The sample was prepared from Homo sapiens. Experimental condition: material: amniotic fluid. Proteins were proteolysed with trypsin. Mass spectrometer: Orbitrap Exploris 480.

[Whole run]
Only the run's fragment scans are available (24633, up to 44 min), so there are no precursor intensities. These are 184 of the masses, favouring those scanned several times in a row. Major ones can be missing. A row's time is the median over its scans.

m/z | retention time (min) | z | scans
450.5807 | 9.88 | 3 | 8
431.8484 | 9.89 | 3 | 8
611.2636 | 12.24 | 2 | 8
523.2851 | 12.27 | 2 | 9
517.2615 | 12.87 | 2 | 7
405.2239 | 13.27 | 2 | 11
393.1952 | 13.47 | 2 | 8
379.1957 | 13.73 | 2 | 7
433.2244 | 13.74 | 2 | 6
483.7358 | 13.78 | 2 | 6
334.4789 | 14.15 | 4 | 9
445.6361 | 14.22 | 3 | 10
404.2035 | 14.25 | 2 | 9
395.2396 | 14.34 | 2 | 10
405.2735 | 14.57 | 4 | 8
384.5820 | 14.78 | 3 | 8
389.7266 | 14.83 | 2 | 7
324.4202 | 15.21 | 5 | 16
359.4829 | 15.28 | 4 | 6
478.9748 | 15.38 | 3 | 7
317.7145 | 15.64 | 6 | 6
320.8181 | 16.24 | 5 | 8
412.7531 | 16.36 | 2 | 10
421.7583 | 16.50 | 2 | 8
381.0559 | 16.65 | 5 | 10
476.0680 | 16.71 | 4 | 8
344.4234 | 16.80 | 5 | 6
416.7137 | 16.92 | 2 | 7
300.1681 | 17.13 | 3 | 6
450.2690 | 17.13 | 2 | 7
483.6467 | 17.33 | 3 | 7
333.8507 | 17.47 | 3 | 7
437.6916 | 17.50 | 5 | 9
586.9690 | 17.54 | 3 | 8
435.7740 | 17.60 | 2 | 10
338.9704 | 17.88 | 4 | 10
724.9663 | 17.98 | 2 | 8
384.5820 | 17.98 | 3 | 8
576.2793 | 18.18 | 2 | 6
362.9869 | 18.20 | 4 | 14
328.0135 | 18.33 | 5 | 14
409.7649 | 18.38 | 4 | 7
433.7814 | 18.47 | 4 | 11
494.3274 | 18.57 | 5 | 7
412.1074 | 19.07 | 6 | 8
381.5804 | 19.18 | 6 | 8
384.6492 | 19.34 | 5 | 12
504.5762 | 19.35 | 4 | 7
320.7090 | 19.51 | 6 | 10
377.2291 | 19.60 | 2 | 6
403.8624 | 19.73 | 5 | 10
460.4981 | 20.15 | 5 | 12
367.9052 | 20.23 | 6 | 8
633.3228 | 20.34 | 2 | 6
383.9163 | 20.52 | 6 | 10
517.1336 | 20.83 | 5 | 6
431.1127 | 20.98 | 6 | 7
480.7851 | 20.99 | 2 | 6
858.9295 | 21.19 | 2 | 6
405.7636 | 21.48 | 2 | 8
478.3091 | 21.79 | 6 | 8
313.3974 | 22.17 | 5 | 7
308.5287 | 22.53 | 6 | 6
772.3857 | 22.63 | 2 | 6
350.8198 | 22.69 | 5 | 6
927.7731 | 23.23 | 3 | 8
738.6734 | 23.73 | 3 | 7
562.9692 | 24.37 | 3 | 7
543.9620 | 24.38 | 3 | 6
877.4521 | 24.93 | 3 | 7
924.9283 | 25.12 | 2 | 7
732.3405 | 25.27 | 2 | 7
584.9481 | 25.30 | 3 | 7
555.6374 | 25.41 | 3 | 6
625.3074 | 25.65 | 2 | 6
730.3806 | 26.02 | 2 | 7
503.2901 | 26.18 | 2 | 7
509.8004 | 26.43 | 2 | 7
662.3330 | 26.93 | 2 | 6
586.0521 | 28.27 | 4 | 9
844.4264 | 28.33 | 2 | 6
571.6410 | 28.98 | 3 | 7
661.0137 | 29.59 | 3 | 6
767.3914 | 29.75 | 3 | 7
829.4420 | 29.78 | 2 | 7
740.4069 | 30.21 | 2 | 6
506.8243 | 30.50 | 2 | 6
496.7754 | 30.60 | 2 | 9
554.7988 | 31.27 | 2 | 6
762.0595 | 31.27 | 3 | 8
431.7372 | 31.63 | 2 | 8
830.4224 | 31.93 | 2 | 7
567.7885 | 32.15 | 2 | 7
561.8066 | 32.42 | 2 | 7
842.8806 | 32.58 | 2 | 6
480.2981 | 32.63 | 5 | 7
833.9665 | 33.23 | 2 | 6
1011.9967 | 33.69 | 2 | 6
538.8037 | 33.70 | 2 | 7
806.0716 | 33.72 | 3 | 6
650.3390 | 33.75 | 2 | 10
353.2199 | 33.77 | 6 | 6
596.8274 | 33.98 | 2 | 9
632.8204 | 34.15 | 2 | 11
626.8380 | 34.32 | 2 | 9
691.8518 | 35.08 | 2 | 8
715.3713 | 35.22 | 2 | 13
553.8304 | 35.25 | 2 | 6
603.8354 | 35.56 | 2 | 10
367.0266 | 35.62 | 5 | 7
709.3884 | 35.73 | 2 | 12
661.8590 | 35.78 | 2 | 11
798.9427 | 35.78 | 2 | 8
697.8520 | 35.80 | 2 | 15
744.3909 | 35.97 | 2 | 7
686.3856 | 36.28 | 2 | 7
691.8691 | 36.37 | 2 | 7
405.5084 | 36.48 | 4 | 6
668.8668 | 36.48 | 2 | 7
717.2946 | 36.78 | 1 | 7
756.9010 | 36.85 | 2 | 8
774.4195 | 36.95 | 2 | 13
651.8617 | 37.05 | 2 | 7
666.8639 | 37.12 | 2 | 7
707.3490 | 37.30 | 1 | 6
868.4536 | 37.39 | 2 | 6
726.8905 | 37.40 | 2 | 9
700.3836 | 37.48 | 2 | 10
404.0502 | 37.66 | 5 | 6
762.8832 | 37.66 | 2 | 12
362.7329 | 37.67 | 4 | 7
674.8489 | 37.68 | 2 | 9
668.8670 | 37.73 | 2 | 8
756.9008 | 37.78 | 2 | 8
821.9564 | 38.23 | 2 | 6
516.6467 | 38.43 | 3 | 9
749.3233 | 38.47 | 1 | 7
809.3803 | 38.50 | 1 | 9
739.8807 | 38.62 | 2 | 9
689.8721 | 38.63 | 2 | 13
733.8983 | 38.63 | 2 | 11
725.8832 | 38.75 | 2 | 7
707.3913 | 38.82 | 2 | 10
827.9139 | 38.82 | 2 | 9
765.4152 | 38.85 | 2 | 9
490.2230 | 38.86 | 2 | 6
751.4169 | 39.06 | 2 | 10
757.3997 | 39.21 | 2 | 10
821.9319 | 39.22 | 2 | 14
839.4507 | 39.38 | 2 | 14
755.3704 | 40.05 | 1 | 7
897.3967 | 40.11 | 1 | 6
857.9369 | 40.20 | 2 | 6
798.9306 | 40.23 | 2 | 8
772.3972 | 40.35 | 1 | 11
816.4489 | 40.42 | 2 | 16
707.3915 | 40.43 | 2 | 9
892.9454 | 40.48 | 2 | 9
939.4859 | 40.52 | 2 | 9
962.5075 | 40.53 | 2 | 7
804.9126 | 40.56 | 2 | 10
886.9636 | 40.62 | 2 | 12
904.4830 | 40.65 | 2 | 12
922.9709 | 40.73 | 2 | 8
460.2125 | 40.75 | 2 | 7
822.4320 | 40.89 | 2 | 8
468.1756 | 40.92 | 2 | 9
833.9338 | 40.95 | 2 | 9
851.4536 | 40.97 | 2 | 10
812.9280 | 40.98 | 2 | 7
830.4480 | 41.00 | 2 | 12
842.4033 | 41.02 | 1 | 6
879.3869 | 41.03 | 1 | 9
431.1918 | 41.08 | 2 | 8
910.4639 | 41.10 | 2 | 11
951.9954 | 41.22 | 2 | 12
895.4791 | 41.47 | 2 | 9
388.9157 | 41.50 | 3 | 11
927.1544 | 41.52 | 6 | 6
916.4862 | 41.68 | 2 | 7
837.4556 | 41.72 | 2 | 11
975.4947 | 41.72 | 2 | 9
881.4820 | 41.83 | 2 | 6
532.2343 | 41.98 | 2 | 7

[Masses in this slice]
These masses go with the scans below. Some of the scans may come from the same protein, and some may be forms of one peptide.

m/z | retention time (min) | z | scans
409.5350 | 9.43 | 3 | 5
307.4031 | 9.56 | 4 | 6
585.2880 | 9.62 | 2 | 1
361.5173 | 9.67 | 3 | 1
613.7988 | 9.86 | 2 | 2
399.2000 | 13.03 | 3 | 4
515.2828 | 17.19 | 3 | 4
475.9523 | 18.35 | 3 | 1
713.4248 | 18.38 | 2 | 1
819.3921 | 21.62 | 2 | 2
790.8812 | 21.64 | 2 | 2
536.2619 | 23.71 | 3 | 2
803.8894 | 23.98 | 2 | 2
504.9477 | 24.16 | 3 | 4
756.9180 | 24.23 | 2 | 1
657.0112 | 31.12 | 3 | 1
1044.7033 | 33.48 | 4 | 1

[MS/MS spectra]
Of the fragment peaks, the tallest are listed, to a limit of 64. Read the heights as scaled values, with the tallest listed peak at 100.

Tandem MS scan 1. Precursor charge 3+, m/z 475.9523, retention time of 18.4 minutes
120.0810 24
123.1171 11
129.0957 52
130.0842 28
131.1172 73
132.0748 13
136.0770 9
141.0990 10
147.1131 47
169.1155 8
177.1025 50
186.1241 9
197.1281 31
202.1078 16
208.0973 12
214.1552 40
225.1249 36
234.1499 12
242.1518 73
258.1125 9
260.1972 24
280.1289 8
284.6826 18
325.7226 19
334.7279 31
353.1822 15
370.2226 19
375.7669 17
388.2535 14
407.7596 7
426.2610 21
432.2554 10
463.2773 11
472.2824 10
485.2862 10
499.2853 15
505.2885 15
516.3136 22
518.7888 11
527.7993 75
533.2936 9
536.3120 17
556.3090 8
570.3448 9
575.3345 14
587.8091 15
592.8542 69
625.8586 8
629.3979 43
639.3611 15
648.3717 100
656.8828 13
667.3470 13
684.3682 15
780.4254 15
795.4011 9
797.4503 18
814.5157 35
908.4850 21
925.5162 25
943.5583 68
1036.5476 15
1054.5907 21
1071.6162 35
Match: IQIQEK[+57.0215]LQQLK
How sure: 0.90
Fragment ions: y1-NH3 at 130.08, y1 at 147.11, a2 at 214.16, b2-NH3 at 225.12, b2 at 242.15, y2 at 260.20, y3 at 388.25, y6++ at 407.76, y7-H2O++ at 463.28, y7++ at 472.28, y4-NH3 at 499.29, y4 at 516.31, y8-NH3++ at 527.80, y8++ at 536.31, IQEK[+57.0215] internal at 556.31, y9++ at 592.85, y5 at 629.40, y10-NH3++ at 648.37, y10++ at 656.88, b6-NH3 at 780.43, b6 at 797.45, y6 at 814.52, y7 at 943.56, y8-NH3 at 1054.59, y8 at 1071.62

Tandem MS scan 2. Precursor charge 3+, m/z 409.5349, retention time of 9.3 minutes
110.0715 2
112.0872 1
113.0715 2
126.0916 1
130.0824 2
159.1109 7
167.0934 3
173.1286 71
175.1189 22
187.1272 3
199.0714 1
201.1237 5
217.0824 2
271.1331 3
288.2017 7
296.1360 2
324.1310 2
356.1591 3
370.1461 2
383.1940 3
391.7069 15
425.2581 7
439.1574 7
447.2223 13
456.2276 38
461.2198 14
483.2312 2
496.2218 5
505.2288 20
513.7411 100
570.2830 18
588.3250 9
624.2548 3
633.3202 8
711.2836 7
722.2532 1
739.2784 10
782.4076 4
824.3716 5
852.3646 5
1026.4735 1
Match: SLDEH[+57.0215]YHIR
How sure: 0.90
Fragment ions: immonium H at 110.07, immonium R-NH3 at 112.09, a2 at 173.13, y1 at 175.12, b2 at 201.12, y2 at 288.20, EH[+57.0215]-CO internal at 296.14, EH[+57.0215] internal at 324.13, y5-NH3++ at 383.19, y5++ at 391.71, y3 at 425.26, DEH[+57.0215] internal at 439.16, y6-H2O++ at 447.22, y6++ at 456.23, y7-NH3++ at 505.23, y7++ at 513.74, y8++ at 570.28, y4 at 588.33, EH[+57.0215]YH internal at 624.25, y5 at 782.41, y7 at 1026.47

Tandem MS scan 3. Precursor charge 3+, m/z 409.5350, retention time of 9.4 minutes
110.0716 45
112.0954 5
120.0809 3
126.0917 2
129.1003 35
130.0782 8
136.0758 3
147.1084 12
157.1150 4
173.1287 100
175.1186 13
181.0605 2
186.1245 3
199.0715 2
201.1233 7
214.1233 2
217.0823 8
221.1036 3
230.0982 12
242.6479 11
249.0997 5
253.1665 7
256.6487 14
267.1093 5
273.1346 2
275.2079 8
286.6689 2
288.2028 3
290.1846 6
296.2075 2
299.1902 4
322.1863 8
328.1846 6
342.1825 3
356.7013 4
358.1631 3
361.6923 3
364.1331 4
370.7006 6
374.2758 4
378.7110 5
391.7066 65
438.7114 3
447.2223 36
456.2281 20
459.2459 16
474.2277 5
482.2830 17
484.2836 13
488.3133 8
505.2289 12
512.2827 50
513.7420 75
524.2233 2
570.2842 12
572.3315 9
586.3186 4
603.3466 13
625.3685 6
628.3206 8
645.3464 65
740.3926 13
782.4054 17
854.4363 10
The same precursor as scan 2 and at about the same time. A modification may sit on another residue here, which would move the fragments between the two sites. Shared peaks include scan 2's b2, y1, y2, y5, y5++, y6++, y7++ and y8++.
Match: SLDEHYH[+57.0215]IR
How sure: 0.90
Fragment ions: immonium H at 110.07, immonium Y at 136.08, a2 at 173.13, y1 at 175.12, b2 at 201.12, EH-H2O internal at 249.10, EH internal at 267.11, y2 at 288.20, LDE internal at 358.16, y5++ at 391.71, y6-H2O++ at 447.22, y6++ at 456.23, y3 at 482.28, y7-NH3++ at 505.23, y7++ at 513.74, y8++ at 570.28, y4-NH3 at 628.32, y4 at 645.35, y5 at 782.41

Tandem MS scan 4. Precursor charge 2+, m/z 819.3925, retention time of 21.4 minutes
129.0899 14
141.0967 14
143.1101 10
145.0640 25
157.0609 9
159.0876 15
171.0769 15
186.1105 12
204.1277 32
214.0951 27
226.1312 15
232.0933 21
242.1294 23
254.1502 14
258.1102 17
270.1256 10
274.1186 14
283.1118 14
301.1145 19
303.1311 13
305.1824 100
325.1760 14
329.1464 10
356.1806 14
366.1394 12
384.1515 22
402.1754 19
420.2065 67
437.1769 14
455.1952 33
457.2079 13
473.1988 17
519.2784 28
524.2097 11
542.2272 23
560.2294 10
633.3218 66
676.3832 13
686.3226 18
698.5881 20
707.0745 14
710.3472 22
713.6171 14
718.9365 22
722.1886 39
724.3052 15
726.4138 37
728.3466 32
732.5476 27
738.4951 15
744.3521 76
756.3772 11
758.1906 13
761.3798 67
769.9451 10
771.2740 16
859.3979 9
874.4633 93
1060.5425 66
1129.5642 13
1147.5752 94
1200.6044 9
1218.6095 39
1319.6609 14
Match: SGSSTASWIQNVDTK[+57.0215]
How sure: 0.70
Fragment ions: b3 at 232.09, SW internal at 274.12, b4-H2O at 301.11, y2 at 305.18, NVD internal at 329.15, y3 at 420.21, QNVD internal at 457.21, b6-H2O at 473.20, y4 at 519.28, b7-H2O at 560.23, y5 at 633.32, y6-NH3 at 744.35, y6 at 761.38, b9-H2O at 859.40, y7 at 874.46, y8 at 1060.54, y9-H2O at 1129.56, y9 at 1147.58, y10-H2O at 1200.60, y10 at 1218.61, y11 at 1319.66

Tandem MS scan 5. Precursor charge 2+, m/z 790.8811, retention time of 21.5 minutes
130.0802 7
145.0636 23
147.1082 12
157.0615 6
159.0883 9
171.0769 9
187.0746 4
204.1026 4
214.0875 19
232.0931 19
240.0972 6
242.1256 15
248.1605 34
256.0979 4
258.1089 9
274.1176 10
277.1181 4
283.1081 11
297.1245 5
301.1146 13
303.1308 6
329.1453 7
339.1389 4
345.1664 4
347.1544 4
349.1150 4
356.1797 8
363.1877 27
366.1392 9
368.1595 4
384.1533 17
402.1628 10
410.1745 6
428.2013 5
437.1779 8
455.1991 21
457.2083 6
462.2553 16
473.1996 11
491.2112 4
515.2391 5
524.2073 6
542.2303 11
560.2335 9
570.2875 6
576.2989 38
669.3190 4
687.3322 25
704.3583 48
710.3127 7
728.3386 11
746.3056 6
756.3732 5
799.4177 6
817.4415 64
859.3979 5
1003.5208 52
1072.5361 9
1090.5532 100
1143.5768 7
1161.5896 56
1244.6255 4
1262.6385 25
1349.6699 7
Match: SGSSTASWIQNVDTK
How sure: 0.99
Fragment ions: b3 at 232.09, y2 at 248.16, SW internal at 274.12, b4-H2O at 301.11, NVD internal at 329.15, SSTA internal at 347.15, y3 at 363.19, b5-H2O at 402.16, y4 at 462.26, b6-H2O at 473.20, b6 at 491.21, b7-H2O at 560.23, y5 at 576.30, y6-NH3 at 687.33, y6 at 704.36, b8-H2O at 746.31, y7 at 817.44, b9-H2O at 859.40, y8 at 1003.52, y9-H2O at 1072.54, y9 at 1090.55, y10-H2O at 1143.58, y10 at 1161.59, y11-H2O at 1244.63, y11 at 1262.64, y12 at 1349.67

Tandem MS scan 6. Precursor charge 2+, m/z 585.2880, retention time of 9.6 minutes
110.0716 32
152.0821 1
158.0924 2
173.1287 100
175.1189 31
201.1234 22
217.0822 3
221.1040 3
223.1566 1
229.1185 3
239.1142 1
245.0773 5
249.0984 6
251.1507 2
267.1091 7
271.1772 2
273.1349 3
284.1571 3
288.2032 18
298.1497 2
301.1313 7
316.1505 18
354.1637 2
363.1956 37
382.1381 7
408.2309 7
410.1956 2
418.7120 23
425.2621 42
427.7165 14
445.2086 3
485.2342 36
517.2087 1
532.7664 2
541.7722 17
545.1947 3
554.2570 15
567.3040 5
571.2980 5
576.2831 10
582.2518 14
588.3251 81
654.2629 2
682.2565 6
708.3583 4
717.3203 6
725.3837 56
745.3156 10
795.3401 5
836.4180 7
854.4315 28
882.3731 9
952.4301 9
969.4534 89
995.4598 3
Relative to scan 2, this peptide measures about 57.02 Da lighter. Recurring here: scan 2's b2, y1, y2, y3 and y4. Moved by the same mass, divided by the ion's charge: that scan's y5 to 725.38, y5++ to 363.20, y6++ to 427.72, y7 to 969.45, y7++ to 485.23.
Match: SLDEHYHIR
How sure: 0.99
Fragment ions: immonium H at 110.07, y1-NH3 at 158.09, a2 at 173.13, y1 at 175.12, b2 at 201.12, DE-CO internal at 217.08, HI-CO internal at 223.16, LD internal at 229.12, EH-CO internal at 239.11, DE internal at 245.08, EH-H2O internal at 249.10, HI internal at 251.15, EH internal at 267.11, y2-NH3 at 271.18, HY-CO internal at 273.13, y2 at 288.20, HY internal at 301.13, b3 at 316.15, y5++ at 363.20, DEH internal at 382.14, y3-NH3 at 408.23, y6-H2O++ at 418.71, y3 at 425.26, y6++ at 427.72, y7++ at 485.23, y8-H2O++ at 532.77, y8++ at 541.77, a5 at 554.26, y4-NH3 at 571.30, prec-H2O++ at 576.28, b5 at 582.25, y4 at 588.33, y5-NH3 at 708.36, a6 at 717.32, y5 at 725.38, b6 at 745.32, y6-H2O at 836.42, y6 at 854.43, b7 at 882.37, y7-NH3 at 952.43, y7 at 969.45, b8 at 995.46

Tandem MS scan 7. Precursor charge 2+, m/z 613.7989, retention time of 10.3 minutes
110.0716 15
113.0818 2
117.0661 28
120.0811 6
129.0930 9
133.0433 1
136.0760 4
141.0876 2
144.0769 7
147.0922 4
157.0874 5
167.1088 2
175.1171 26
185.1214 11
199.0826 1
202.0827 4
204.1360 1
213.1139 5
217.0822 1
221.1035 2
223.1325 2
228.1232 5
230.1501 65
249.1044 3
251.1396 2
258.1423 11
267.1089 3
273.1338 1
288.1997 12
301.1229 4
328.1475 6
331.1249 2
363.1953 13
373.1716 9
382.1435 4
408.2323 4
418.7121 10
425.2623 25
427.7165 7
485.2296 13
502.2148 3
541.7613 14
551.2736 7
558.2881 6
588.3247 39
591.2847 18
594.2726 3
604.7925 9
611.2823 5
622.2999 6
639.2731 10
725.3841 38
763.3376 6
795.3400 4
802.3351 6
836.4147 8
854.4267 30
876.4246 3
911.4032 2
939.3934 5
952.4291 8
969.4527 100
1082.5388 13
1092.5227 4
Same neutral mass as scan 2, in a different charge state. A modification may sit on another residue here, which would move the fragments between the two sites. Shared peaks include that scan's y1, y2, y3 and y4.
Match: [+57.0215]-SLDEHYHIR
How sure: 0.85
Fragment ions: immonium H at 110.07, a1 at 117.07, immonium Y at 136.08, y1 at 175.12, a2 at 230.15, b2 at 258.14, EH internal at 267.11, y2 at 288.20, y5++ at 363.20, b3 at 373.17, y3-NH3 at 408.23, y6-H2O++ at 418.71, y3 at 425.26, y6++ at 427.72, y7++ at 485.23, b4 at 502.21, HYHI internal at 551.27, y4 at 588.32, prec-H2O++ at 604.79, a5 at 611.28, b5 at 639.27, y5 at 725.38, b6 at 802.34, y6-H2O at 836.41, y6 at 854.43, a7 at 911.40, b7 at 939.39, y7-NH3 at 952.43, y7 at 969.45, y8 at 1082.54

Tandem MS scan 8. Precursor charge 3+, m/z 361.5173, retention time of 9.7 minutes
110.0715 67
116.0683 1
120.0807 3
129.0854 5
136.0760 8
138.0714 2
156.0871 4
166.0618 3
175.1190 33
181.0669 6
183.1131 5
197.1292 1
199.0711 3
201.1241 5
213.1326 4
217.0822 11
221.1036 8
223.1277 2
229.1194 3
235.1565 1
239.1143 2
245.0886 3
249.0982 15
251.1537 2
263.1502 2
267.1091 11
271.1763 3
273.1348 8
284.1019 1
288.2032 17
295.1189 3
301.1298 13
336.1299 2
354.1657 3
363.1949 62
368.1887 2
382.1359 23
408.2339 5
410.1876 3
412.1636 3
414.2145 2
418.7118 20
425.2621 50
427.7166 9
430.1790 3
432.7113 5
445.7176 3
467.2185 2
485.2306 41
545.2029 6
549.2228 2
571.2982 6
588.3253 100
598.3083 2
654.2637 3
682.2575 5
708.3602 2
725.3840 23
Relative to scan 6, this peptide measures about 87.03 Da lighter. Shared peaks include that scan's y1, y2, y3, y4, y5, y5++, y6++ and y7++. Shifted by that mass: that scan's b3 to 229.12 (b2 here).
Match: LDEHYHIR
How sure: 0.99
Fragment ions: immonium H at 110.07, immonium Y at 136.08, y1 at 175.12, a2 at 201.12, y3++ at 213.13, b2 at 229.12, EH-CO internal at 239.11, EH-H2O internal at 249.10, EH internal at 267.11, y2-NH3 at 271.18, HY-CO internal at 273.13, y2 at 288.20, HY internal at 301.13, y5++ at 363.19, DEH internal at 382.14, y3-NH3 at 408.23, YHI internal at 414.21, y6-H2O++ at 418.71, y3 at 425.26, y6++ at 427.72, y7++ at 485.23, DEHY internal at 545.20, y4-NH3 at 571.30, y4 at 588.33, y5-NH3 at 708.36, y5 at 725.38

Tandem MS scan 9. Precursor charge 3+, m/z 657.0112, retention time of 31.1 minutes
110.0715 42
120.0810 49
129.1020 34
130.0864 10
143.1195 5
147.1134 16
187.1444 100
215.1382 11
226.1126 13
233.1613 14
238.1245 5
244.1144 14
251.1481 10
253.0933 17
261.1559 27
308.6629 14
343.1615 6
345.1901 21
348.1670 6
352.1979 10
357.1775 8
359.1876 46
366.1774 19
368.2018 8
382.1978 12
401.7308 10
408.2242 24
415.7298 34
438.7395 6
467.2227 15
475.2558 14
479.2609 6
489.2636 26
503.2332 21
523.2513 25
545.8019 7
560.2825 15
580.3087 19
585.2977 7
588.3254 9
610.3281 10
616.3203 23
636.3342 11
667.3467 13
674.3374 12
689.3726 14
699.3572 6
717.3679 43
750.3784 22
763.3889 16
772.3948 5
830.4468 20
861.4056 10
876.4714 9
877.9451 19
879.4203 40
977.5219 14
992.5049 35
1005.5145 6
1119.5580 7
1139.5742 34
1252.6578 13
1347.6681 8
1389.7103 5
Match: TIHDLHLFIENIDFNK
How sure: 0.99
Fragment ions: immonium H at 110.07, immonium F at 120.08, y1-H2O at 129.10, y1-NH3 at 130.09, y1 at 147.11, a2 at 187.14, b2 at 215.14, IH internal at 251.15, HD internal at 253.09, y2 at 261.16, NID internal at 343.16, b3 at 352.20, IEN internal at 357.18, b6++ at 359.19, IHD internal at 366.18, y3 at 408.22, b7++ at 415.73, b4 at 467.22, IHDL internal at 479.26, b8++ at 489.26, HDLH internal at 503.23, y4 at 523.25, b9++ at 545.80, b5 at 580.31, b10++ at 610.33, y5 at 636.33, b11++ at 667.35, a6 at 689.37, b6-H2O at 699.36, b6 at 717.37, y6 at 750.38, b13-H2O++ at 772.39, b7 at 830.45, y7-H2O at 861.41, y14++ at 877.95, y7 at 879.42, b8 at 977.52, y8 at 992.50, y9 at 1139.57, y10 at 1252.66, y11 at 1389.71

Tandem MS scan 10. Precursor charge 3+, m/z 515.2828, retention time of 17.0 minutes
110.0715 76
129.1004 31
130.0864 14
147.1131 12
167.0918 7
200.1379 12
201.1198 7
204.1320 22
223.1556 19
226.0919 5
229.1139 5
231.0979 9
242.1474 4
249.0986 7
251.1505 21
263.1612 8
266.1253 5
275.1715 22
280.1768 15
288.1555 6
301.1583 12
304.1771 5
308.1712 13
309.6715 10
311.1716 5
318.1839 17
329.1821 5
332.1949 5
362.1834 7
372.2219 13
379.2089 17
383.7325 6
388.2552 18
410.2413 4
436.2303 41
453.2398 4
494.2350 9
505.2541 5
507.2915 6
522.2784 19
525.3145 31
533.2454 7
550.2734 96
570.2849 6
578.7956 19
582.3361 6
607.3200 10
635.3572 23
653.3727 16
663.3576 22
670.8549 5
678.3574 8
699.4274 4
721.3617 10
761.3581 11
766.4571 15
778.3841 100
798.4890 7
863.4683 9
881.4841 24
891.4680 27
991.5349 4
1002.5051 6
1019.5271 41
Match: [+57.0215]-HIQNIDIQHLAGK
How sure: 0.40
Other contenders: H[+57.0215]IQNIDIQHLAGK (0.30)
Same sequence; the site is what is uncertain.
Fragment ions (best match): immonium H at 110.07, y1-NH3 at 130.09, y1 at 147.11, a1 at 167.09, y2 at 204.13, HL-CO internal at 223.16, HL internal at 251.15, y5++ at 263.16, QH internal at 266.13, y3 at 275.17, a2 at 280.18, b2 at 308.17, IQH internal at 379.21, y7++ at 383.73, y4 at 388.26, b3 at 436.23, DIQH internal at 494.24, a4 at 522.28, y5 at 525.31, b4-NH3 at 533.25, b4 at 550.27, b9-NH3++ at 570.28, b9++ at 578.80, y6 at 653.37, b5 at 663.36, b11++ at 670.85, b6-NH3 at 761.36, y7 at 766.46, b6 at 778.38, y8-H2O at 863.47, y8 at 881.48, b7 at 891.47, a8 at 991.53, b8-NH3 at 1002.51, b8 at 1019.53

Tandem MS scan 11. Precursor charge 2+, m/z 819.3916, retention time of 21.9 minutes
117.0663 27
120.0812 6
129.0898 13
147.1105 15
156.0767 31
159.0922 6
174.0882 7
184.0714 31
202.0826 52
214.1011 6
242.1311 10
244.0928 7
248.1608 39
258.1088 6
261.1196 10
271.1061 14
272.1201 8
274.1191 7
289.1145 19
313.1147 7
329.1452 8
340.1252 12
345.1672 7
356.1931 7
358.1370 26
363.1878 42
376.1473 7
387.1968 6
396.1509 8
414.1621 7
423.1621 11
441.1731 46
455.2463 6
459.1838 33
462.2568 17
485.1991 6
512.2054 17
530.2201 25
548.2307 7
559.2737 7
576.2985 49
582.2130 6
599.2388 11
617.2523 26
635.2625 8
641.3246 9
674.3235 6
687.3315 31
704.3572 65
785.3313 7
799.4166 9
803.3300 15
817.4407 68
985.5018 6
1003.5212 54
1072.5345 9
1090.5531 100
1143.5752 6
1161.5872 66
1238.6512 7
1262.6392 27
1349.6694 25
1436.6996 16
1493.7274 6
Compared with scan 5, the neutral mass is about 57.02 Da heavier. The peaks in common include scan 5's y5, y6, y7, y8, y9, y10, y11 and y12. Shifted by that mass: scan 5's b3 to 289.11, b6 to 548.23.
Match: [+57.0215]-SGSSTASWIQNVDTK
How sure: 0.85
Fragment ions: a1 at 117.07, y1 at 147.11, immonium W at 159.09, a2 at 174.09, b2-H2O at 184.07, b2 at 202.08, y2 at 248.16, a3 at 261.12, b3-H2O at 271.11, SW internal at 274.12, b3 at 289.11, NVD internal at 329.15, IQN internal at 356.19, b4-H2O at 358.14, y3 at 363.19, b4 at 376.15, b5-H2O at 459.18, y4 at 462.26, b6-H2O at 530.22, b6 at 548.23, y5-NH3 at 559.27, y5 at 576.30, b7-H2O at 617.25, b7 at 635.26, y6-NH3 at 687.33, y6 at 704.36, b8-H2O at 803.33, y7 at 817.44, y8-H2O at 985.50, y8 at 1003.52, y9-H2O at 1072.53, y9 at 1090.55, y10-H2O at 1143.58, y10 at 1161.59, y11 at 1262.64, y12 at 1349.67, y13 at 1436.70, y14 at 1493.73

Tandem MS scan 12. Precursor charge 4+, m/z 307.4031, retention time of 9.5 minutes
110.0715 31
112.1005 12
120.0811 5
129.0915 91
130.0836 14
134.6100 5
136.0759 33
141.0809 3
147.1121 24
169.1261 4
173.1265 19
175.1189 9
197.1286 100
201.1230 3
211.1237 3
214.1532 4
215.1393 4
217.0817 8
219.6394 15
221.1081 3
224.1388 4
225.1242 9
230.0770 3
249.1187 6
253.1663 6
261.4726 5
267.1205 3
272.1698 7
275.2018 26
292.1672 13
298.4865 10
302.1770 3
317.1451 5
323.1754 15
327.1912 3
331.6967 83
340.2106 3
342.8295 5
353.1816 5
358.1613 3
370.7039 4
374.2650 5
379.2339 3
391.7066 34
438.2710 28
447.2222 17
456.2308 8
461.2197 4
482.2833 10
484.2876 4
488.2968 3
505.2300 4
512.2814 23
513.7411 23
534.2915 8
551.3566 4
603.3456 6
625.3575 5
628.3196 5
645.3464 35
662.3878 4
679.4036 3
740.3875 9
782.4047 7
The same neutral mass as scan 3, at another charge and at about the same time. Recurring here: scan 3's b2, y1, y3, y4, y5, y5++, y6++ and y7++.
Match: SLDEHYH[+57.0215]IR
How sure: 0.75
Fragment ions: immonium H at 110.07, immonium Y at 136.08, a2 at 173.13, y1 at 175.12, b2 at 201.12, y5+++ at 261.47, y4++ at 323.18, y7+++ at 342.83, LDE internal at 358.16, y5++ at 391.71, y6-H2O++ at 447.22, y6++ at 456.23, y3 at 482.28, y7-NH3++ at 505.23, y7++ at 513.74, y4-NH3 at 628.32, y4 at 645.35, y5 at 782.40

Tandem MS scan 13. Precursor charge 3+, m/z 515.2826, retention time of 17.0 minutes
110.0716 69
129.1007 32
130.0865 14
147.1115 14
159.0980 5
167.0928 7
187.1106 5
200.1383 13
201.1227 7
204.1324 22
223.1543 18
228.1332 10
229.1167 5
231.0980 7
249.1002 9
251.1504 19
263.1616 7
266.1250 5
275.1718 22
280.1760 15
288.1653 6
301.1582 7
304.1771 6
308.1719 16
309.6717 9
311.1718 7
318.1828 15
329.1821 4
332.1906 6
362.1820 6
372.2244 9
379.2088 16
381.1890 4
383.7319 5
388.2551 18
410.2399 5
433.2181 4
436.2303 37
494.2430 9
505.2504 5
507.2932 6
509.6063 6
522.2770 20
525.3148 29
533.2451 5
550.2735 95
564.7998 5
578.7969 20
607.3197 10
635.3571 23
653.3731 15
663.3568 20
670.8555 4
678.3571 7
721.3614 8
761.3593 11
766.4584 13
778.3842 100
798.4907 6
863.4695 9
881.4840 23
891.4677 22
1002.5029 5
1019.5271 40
Match: [+57.0215]-HIQNIDIQHLAGK
How sure: 0.40
Other contenders: H[+57.0215]IQNIDIQHLAGK (0.25)
Same sequence; the site is what is uncertain.
Fragment ions (best match): immonium H at 110.07, y1-H2O at 129.10, y1-NH3 at 130.09, y1 at 147.11, a1 at 167.09, y2-NH3 at 187.11, NI-CO internal at 200.14, ID-CO internal at 201.12, y2 at 204.13, HL-CO internal at 223.15, NI internal at 228.13, ID internal at 229.12, HL internal at 251.15, y5++ at 263.16, QH internal at 266.13, y3 at 275.17, a2 at 280.18, b2 at 308.17, IQH internal at 379.21, y7++ at 383.73, y4 at 388.26, b3 at 436.23, prec-NH3+++ at 509.61, a4 at 522.28, y5 at 525.31, b4-NH3 at 533.25, b4 at 550.27, b9++ at 578.80, y6 at 653.37, b5 at 663.36, b11++ at 670.86, b6-NH3 at 761.36, y7 at 766.46, b6 at 778.38, y8-H2O at 863.47, y8 at 881.48, b7 at 891.47, b8-NH3 at 1002.50, b8 at 1019.53

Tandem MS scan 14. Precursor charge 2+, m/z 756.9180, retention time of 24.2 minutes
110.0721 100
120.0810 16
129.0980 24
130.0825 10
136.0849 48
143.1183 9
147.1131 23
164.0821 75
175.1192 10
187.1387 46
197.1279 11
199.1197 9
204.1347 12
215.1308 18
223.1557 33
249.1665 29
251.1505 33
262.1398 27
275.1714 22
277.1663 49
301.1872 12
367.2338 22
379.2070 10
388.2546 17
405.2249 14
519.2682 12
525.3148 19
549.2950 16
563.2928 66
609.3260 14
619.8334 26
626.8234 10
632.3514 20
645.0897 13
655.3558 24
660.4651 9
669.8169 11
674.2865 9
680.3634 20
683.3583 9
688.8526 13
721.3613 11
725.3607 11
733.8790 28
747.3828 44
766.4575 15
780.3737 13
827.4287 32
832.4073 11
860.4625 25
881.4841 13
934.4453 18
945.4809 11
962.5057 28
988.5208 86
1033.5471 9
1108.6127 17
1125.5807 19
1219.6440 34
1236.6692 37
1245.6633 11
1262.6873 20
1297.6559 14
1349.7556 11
Match: [+26.0157]-HIQNIDIQHLAGK
How sure: 0.80
Fragment ions: immonium H at 110.07, a1 at 136.08, y1 at 147.11, b1 at 164.08, y2 at 204.13, HL-CO internal at 223.16, HL internal at 251.15, y3 at 275.17, b2 at 277.17, IQH internal at 379.21, y4 at 388.25, b3 at 405.22, b4 at 519.27, y5 at 525.31, b9++ at 563.29, b10++ at 619.83, b5 at 632.35, b11++ at 655.36, b6 at 747.38, y7 at 766.46, b7 at 860.46, y8 at 881.48, b8 at 988.52, y10 at 1108.61, b9 at 1125.58, y11-NH3 at 1219.64, y11 at 1236.67, y12 at 1349.76

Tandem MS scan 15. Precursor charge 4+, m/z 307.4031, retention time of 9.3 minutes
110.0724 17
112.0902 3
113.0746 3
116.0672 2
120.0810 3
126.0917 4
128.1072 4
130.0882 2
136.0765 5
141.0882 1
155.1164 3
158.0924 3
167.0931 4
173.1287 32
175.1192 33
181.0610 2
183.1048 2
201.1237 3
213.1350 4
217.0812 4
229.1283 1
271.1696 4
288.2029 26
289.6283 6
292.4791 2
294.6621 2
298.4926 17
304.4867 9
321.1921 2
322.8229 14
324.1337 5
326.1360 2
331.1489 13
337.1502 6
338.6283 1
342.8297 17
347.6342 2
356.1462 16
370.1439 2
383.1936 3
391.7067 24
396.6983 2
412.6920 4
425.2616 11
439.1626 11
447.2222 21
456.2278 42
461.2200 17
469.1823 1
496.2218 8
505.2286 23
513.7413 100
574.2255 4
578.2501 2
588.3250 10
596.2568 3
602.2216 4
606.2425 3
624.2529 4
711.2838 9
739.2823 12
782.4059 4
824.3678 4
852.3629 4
Same neutral mass as scan 7, at another charge. A modification may sit on another residue here, which would move the fragments between the two sites. Recurring here: scan 7's y1, y2, y3 and y4.
Match: SLDEH[+57.0215]YHIR
How sure: 0.90
Fragment ions: immonium H at 110.07, immonium Y at 136.08, y1-NH3 at 158.09, a2 at 173.13, y1 at 175.12, b2 at 201.12, y3++ at 213.14, y2 at 288.20, y6+++ at 304.49, y7+++ at 342.83, y5-NH3++ at 383.19, y5++ at 391.71, y3 at 425.26, y6-H2O++ at 447.22, y6++ at 456.23, y7-NH3++ at 505.23, y7++ at 513.74, y4 at 588.33, DEH[+57.0215]Y internal at 602.22, EH[+57.0215]YH internal at 624.25, y5 at 782.41

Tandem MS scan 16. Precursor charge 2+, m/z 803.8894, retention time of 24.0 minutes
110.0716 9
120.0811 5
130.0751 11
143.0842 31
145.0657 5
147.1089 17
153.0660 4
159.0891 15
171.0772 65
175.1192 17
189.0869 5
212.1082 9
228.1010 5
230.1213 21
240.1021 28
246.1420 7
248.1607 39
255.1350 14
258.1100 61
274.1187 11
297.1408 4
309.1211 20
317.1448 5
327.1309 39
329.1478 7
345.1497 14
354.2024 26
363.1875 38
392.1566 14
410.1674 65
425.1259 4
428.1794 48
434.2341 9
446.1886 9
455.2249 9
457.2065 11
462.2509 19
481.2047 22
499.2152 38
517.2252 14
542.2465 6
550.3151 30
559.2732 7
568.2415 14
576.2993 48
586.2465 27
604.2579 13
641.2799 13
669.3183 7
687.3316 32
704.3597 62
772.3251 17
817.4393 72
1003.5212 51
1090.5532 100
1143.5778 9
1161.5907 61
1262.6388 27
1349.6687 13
Relative to scan 5, this peptide measures about 26.02 Da heavier. The peaks in common include that scan's y5, y6, y7, y8, y9, y10, y11 and y12. Moved by the same mass: scan 5's b3 to 258.11, b6 to 517.23.
Match: [+26.0157]-SGSSTASWIQNVDTK
How sure: 0.90
Fragment ions: a2 at 143.08, b2-H2O at 153.07, b2 at 171.08, ST internal at 189.09, y2 at 248.16, b3 at 258.11, SW internal at 274.12, b4-H2O at 327.13, NVD internal at 329.15, y3 at 363.19, b5-H2O at 428.18, b5 at 446.19, QNVD internal at 457.21, b6-H2O at 499.22, b6 at 517.23, y5-NH3 at 559.27, y5 at 576.30, b7-H2O at 586.25, b7 at 604.26, y6-NH3 at 687.33, y6 at 704.36, b8-H2O at 772.33, y7 at 817.44, y8 at 1003.52, y9 at 1090.55, y10-H2O at 1143.58, y10 at 1161.59, y11 at 1262.64, y12 at 1349.67

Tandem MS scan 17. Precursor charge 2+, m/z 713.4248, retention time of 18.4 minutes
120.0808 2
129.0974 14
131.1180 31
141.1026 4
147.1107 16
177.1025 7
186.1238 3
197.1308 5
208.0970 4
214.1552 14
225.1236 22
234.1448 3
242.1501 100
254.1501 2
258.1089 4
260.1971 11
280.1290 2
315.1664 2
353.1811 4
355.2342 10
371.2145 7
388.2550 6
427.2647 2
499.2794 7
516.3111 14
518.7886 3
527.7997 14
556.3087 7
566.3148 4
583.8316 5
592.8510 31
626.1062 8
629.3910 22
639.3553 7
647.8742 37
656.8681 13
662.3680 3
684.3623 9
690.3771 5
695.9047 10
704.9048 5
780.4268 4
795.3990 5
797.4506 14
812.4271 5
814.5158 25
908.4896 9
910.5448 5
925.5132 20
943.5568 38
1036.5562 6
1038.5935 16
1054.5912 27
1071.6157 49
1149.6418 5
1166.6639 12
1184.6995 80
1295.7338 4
The same neutral mass as scan 1, in a different charge state and at about the same time. The peaks in common include scan 1's y1, y2, y3, y4, y6, y7, y8 and y9++.
Match: IQIQEK[+57.0215]LQQLK
How sure: 0.75
Fragment ions: y1 at 147.11, a2 at 214.16, b2-NH3 at 225.12, b2 at 242.15, QE internal at 258.11, y2 at 260.20, EK[+57.0215] internal at 315.17, b3 at 355.23, y3 at 388.26, K[+57.0215]LQ internal at 427.26, y4 at 516.31, y8-NH3++ at 527.80, IQEK[+57.0215] internal at 556.31, b9++ at 583.83, y9++ at 592.85, y10-H2O++ at 647.87, prec-NH3++ at 704.90, b6-NH3 at 780.43, b6 at 797.45, y6 at 814.52, y7 at 943.56, b8 at 1038.59, y8-NH3 at 1054.59, y8 at 1071.62, y9 at 1184.70, y10-NH3 at 1295.73

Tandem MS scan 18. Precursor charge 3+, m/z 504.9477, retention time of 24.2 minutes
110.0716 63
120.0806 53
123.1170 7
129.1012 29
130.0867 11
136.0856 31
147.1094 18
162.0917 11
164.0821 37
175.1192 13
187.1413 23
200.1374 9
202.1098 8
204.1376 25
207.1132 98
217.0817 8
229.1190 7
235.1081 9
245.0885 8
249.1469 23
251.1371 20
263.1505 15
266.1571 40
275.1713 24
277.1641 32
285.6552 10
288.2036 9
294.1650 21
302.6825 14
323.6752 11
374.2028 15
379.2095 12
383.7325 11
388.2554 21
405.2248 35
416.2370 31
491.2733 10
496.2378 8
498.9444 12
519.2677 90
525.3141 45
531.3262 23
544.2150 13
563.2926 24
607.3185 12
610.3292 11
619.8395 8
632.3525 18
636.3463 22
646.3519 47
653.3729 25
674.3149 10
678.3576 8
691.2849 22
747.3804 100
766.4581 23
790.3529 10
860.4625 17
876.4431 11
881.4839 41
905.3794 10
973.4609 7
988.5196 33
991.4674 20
Match: [+26.0157]-HIQNIDIQHLAGK
How sure: 0.85
Fragment ions: immonium H at 110.07, y1-H2O at 129.10, y1-NH3 at 130.09, a1 at 136.09, b1 at 164.08, ID internal at 229.12, y3 at 275.17, b2 at 277.16, IQH internal at 379.21, y7++ at 383.73, y4 at 388.26, b3 at 405.22, a4 at 491.27, prec-H2O+++ at 498.94, b4 at 519.27, y5 at 525.31, b9++ at 563.29, y11-NH3++ at 610.33, b10++ at 619.84, b5 at 632.35, y6-NH3 at 636.35, b11-H2O++ at 646.35, y6 at 653.37, b6 at 747.38, y7 at 766.46, b7 at 860.46, y8 at 881.48, b8 at 988.52

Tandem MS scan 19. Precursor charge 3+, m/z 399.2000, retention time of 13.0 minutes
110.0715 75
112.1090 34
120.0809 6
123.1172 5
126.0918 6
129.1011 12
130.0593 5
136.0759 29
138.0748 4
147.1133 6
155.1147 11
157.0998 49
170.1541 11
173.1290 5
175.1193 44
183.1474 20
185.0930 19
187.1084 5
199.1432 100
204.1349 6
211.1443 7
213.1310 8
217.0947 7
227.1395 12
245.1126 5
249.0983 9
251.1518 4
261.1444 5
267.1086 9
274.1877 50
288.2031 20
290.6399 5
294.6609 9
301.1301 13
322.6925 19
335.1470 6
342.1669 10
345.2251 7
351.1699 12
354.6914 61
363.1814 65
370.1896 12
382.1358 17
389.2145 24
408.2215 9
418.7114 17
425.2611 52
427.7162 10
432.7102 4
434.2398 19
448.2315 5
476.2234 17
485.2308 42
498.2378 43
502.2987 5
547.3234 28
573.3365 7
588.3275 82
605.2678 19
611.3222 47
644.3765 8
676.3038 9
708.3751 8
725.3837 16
Against scan 6, this peptide measures about 26.02 Da heavier. Recurring here: scan 6's y1, y2, y3, y4, y5, y6++ and y7++. Shifted by that mass: scan 6's b2 to 227.14, b3 to 342.17.
Match: [+26.0157]-SLDEHYHIR
How sure: 0.80
Fragment ions: immonium H at 110.07, immonium Y at 136.08, y1 at 175.12, a2 at 199.14, y3++ at 213.13, b2 at 227.14, EH-H2O internal at 249.10, HI internal at 251.15, EH internal at 267.11, y2 at 288.20, HY internal at 301.13, b3 at 342.17, DEH internal at 382.14, y6-H2O++ at 418.71, y3 at 425.26, y6++ at 427.72, y7-H2O++ at 476.22, y7++ at 485.23, y4 at 588.33, y5 at 725.38

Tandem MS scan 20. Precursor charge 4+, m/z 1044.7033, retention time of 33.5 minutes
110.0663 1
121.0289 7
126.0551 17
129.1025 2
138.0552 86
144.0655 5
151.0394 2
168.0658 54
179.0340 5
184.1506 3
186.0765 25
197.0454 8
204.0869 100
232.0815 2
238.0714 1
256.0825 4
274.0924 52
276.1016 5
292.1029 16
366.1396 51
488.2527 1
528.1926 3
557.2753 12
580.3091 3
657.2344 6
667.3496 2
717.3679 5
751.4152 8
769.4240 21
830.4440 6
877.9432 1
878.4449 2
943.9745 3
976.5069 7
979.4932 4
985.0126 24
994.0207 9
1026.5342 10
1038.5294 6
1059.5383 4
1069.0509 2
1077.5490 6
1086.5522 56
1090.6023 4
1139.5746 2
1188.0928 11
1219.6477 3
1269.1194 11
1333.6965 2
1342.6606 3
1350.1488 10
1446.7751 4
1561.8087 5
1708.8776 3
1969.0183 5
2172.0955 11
Match: TIHDLHLFIENIDFN[+2204.7724]K as its M+2 isotope
How sure: 0.90
Fragment ions: y1-H2O at 129.10, oxonium HexNAc fragment at 138.06, oxonium HexNAc fragment at 144.07, oxonium HexNAc-2H2O at 168.07, oxonium HexNAc-H2O at 186.08, oxonium HexNAc at 204.09, oxonium NeuAc-H2O at 274.09, oxonium NeuAc at 292.10, oxonium HexHexNAc at 366.14, oxonium Hex2HexNAc at 528.19, b5 at 580.31, oxonium HexHexNAcNeuAc at 657.23, b11++ at 667.35, b6 at 717.37, b7 at 830.44, y14++ at 877.94, y14++ M+1 at 878.44, Y0++ at 985.01, Y1++ at 1086.55, b9 at 1090.60, y9 at 1139.57, Y2++ at 1188.09, b10 at 1219.65, Y3++ at 1269.12, b11 at 1333.70, Y4++ at 1350.15, b12 at 1446.78, b13 at 1561.81, b14 at 1708.88, Y0 at 1969.02, Y1 at 2172.10

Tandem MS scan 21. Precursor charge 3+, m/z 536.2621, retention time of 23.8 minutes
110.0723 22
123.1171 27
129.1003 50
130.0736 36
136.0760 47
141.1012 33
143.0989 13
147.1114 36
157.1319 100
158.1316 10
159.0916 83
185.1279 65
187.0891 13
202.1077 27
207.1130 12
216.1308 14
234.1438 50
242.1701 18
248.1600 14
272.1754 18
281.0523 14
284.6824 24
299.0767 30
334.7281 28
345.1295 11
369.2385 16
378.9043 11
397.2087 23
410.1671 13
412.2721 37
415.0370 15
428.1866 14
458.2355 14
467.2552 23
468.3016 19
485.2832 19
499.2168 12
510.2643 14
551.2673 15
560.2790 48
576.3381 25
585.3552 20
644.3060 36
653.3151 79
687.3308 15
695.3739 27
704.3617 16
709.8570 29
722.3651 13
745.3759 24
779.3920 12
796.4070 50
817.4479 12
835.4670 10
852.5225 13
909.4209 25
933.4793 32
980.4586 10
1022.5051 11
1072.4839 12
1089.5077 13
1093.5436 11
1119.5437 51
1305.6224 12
Match: [+26.0157]-SGSSTASWIQNVDTK
How sure: 0.35
Fragment ions: y1 at 147.11, immonium W at 159.09, y2 at 248.16, b6-H2O at 499.22, y6-NH3 at 687.33, y6 at 704.36, y13-H2O++ at 709.86, y7 at 817.45

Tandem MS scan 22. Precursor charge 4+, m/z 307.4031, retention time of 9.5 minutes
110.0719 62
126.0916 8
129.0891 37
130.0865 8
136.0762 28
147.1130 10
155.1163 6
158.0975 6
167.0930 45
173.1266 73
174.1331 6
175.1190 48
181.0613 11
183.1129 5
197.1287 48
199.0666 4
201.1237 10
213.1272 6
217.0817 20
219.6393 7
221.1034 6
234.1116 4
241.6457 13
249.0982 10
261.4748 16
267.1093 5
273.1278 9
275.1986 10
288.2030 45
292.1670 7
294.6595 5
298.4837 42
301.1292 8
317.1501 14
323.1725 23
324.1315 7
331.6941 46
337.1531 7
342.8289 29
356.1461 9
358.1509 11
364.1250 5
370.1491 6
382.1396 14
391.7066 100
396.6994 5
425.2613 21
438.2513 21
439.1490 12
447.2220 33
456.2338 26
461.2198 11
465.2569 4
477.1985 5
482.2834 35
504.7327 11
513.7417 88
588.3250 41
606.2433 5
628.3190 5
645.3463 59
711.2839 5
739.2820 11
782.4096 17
The same precursor as scan 15 and at about the same time. A modification may sit on another residue here, which would move the fragments between the two sites. Shared peaks include that scan's b2, y1, y2, y5, y5++, y7++ and y7+++.
Match: SLDEHYH[+57.0215]IR
How sure: 0.90
Fragment ions: immonium H at 110.07, immonium Y at 136.08, a2 at 173.13, y1 at 175.12, b2-H2O at 183.11, b2 at 201.12, y3++ at 241.65, EH-H2O internal at 249.10, y5+++ at 261.47, EH internal at 267.11, y2 at 288.20, HY internal at 301.13, y7+++ at 342.83, YH[+57.0215] internal at 358.15, y5++ at 391.71, y6-H2O++ at 447.22, y3-NH3 at 465.26, y3 at 482.28, y7-H2O++ at 504.73, y7++ at 513.74, y4-NH3 at 628.32, y4 at 645.35, y5 at 782.41

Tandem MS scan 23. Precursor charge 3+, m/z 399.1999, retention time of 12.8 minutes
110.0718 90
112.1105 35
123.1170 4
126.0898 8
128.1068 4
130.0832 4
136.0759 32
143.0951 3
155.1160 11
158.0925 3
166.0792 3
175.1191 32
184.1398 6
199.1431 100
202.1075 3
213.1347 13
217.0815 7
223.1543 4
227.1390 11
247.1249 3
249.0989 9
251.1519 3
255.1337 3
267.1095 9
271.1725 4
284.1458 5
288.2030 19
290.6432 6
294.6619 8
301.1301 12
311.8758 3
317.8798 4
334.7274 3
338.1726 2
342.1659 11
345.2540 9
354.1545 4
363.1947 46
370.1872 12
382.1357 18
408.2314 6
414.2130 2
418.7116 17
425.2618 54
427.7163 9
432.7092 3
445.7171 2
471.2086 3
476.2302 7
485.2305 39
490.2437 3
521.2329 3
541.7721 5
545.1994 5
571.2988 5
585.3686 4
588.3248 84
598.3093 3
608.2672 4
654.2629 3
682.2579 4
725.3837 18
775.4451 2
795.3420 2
Against scan 6, the neutral mass is about 26.02 Da heavier. The peaks in common include scan 6's y2, y3, y4, y5, y5++, y6++, y7++ and y8++. Shifted by that mass: scan 6's b2 to 227.14, b3 to 342.17, b5 to 608.27.
Match: [+26.0157]-SLDEHYHIR
How sure: 0.90
Fragment ions: immonium H at 110.07, immonium Y at 136.08, y1-NH3 at 158.09, y1 at 175.12, a2 at 199.14, y3++ at 213.13, HI-CO internal at 223.15, b2 at 227.14, EH-H2O internal at 249.10, HI internal at 251.15, EH internal at 267.11, y2 at 288.20, HY internal at 301.13, b3 at 342.17, y5++ at 363.19, DEH internal at 382.14, y3-NH3 at 408.23, YHI internal at 414.21, y6-H2O++ at 418.71, y3 at 425.26, y6++ at 427.72, b4 at 471.21, y7-H2O++ at 476.23, y7++ at 485.23, y8++ at 541.77, DEHY internal at 545.20, y4-NH3 at 571.30, y4 at 588.32, b5 at 608.27, y5 at 725.38

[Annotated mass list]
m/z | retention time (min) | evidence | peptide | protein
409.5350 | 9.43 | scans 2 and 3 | SLDEH[+57.0215]YHIR | APOB
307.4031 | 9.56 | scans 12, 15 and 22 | SLDEH[+57.0215]YHIR | APOB
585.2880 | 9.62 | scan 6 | SLDEHYHIR | APOB
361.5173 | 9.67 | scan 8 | LDEHYHIR | APOB
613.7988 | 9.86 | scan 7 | [+57.0215]-SLDEHYHIR | APOB
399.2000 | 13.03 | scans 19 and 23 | [+26.0157]-SLDEHYHIR | APOB
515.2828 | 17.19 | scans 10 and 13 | [+57.0215]-HIQNIDIQHLAGK (only a guess) | APOB, if the peptide is right
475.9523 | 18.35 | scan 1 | IQIQEK[+57.0215]LQQLK | APOB
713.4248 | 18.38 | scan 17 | IQIQEK[+57.0215]LQQLK (uncertain) | APOB, if the peptide is right
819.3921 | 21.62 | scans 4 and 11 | [+57.0215]-SGSSTASWIQNVDTK | APOB
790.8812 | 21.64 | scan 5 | SGSSTASWIQNVDTK | APOB
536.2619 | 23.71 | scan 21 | [+26.0157]-SGSSTASWIQNVDTK (only a guess) | APOB, if the peptide is right
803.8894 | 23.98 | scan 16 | [+26.0157]-SGSSTASWIQNVDTK | APOB
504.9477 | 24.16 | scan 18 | [+26.0157]-HIQNIDIQHLAGK | APOB
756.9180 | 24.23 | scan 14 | [+26.0157]-HIQNIDIQHLAGK (uncertain) | APOB, if the peptide is right
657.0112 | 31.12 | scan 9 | TIHDLHLFIENIDFNK | APOB
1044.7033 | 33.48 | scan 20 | TIHDLHLFIENIDFN[+2204.7724]K as its M+2 isotope | APOB

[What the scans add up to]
- Scans 1, 2, 3, 5, 6, 7, 8, 9, 11, 15, 16, 18, 20, 22 and 23: 6 peptides of Apolipoprotein B-100 (APOB, P04114). These scans cover residues 2211-2219, 2225-2255, 2260-2270 and 2272-2284 of its 4563 residues. Scans 4, 10, 12, 13, 14, 17, 19 and 21 may belong here too.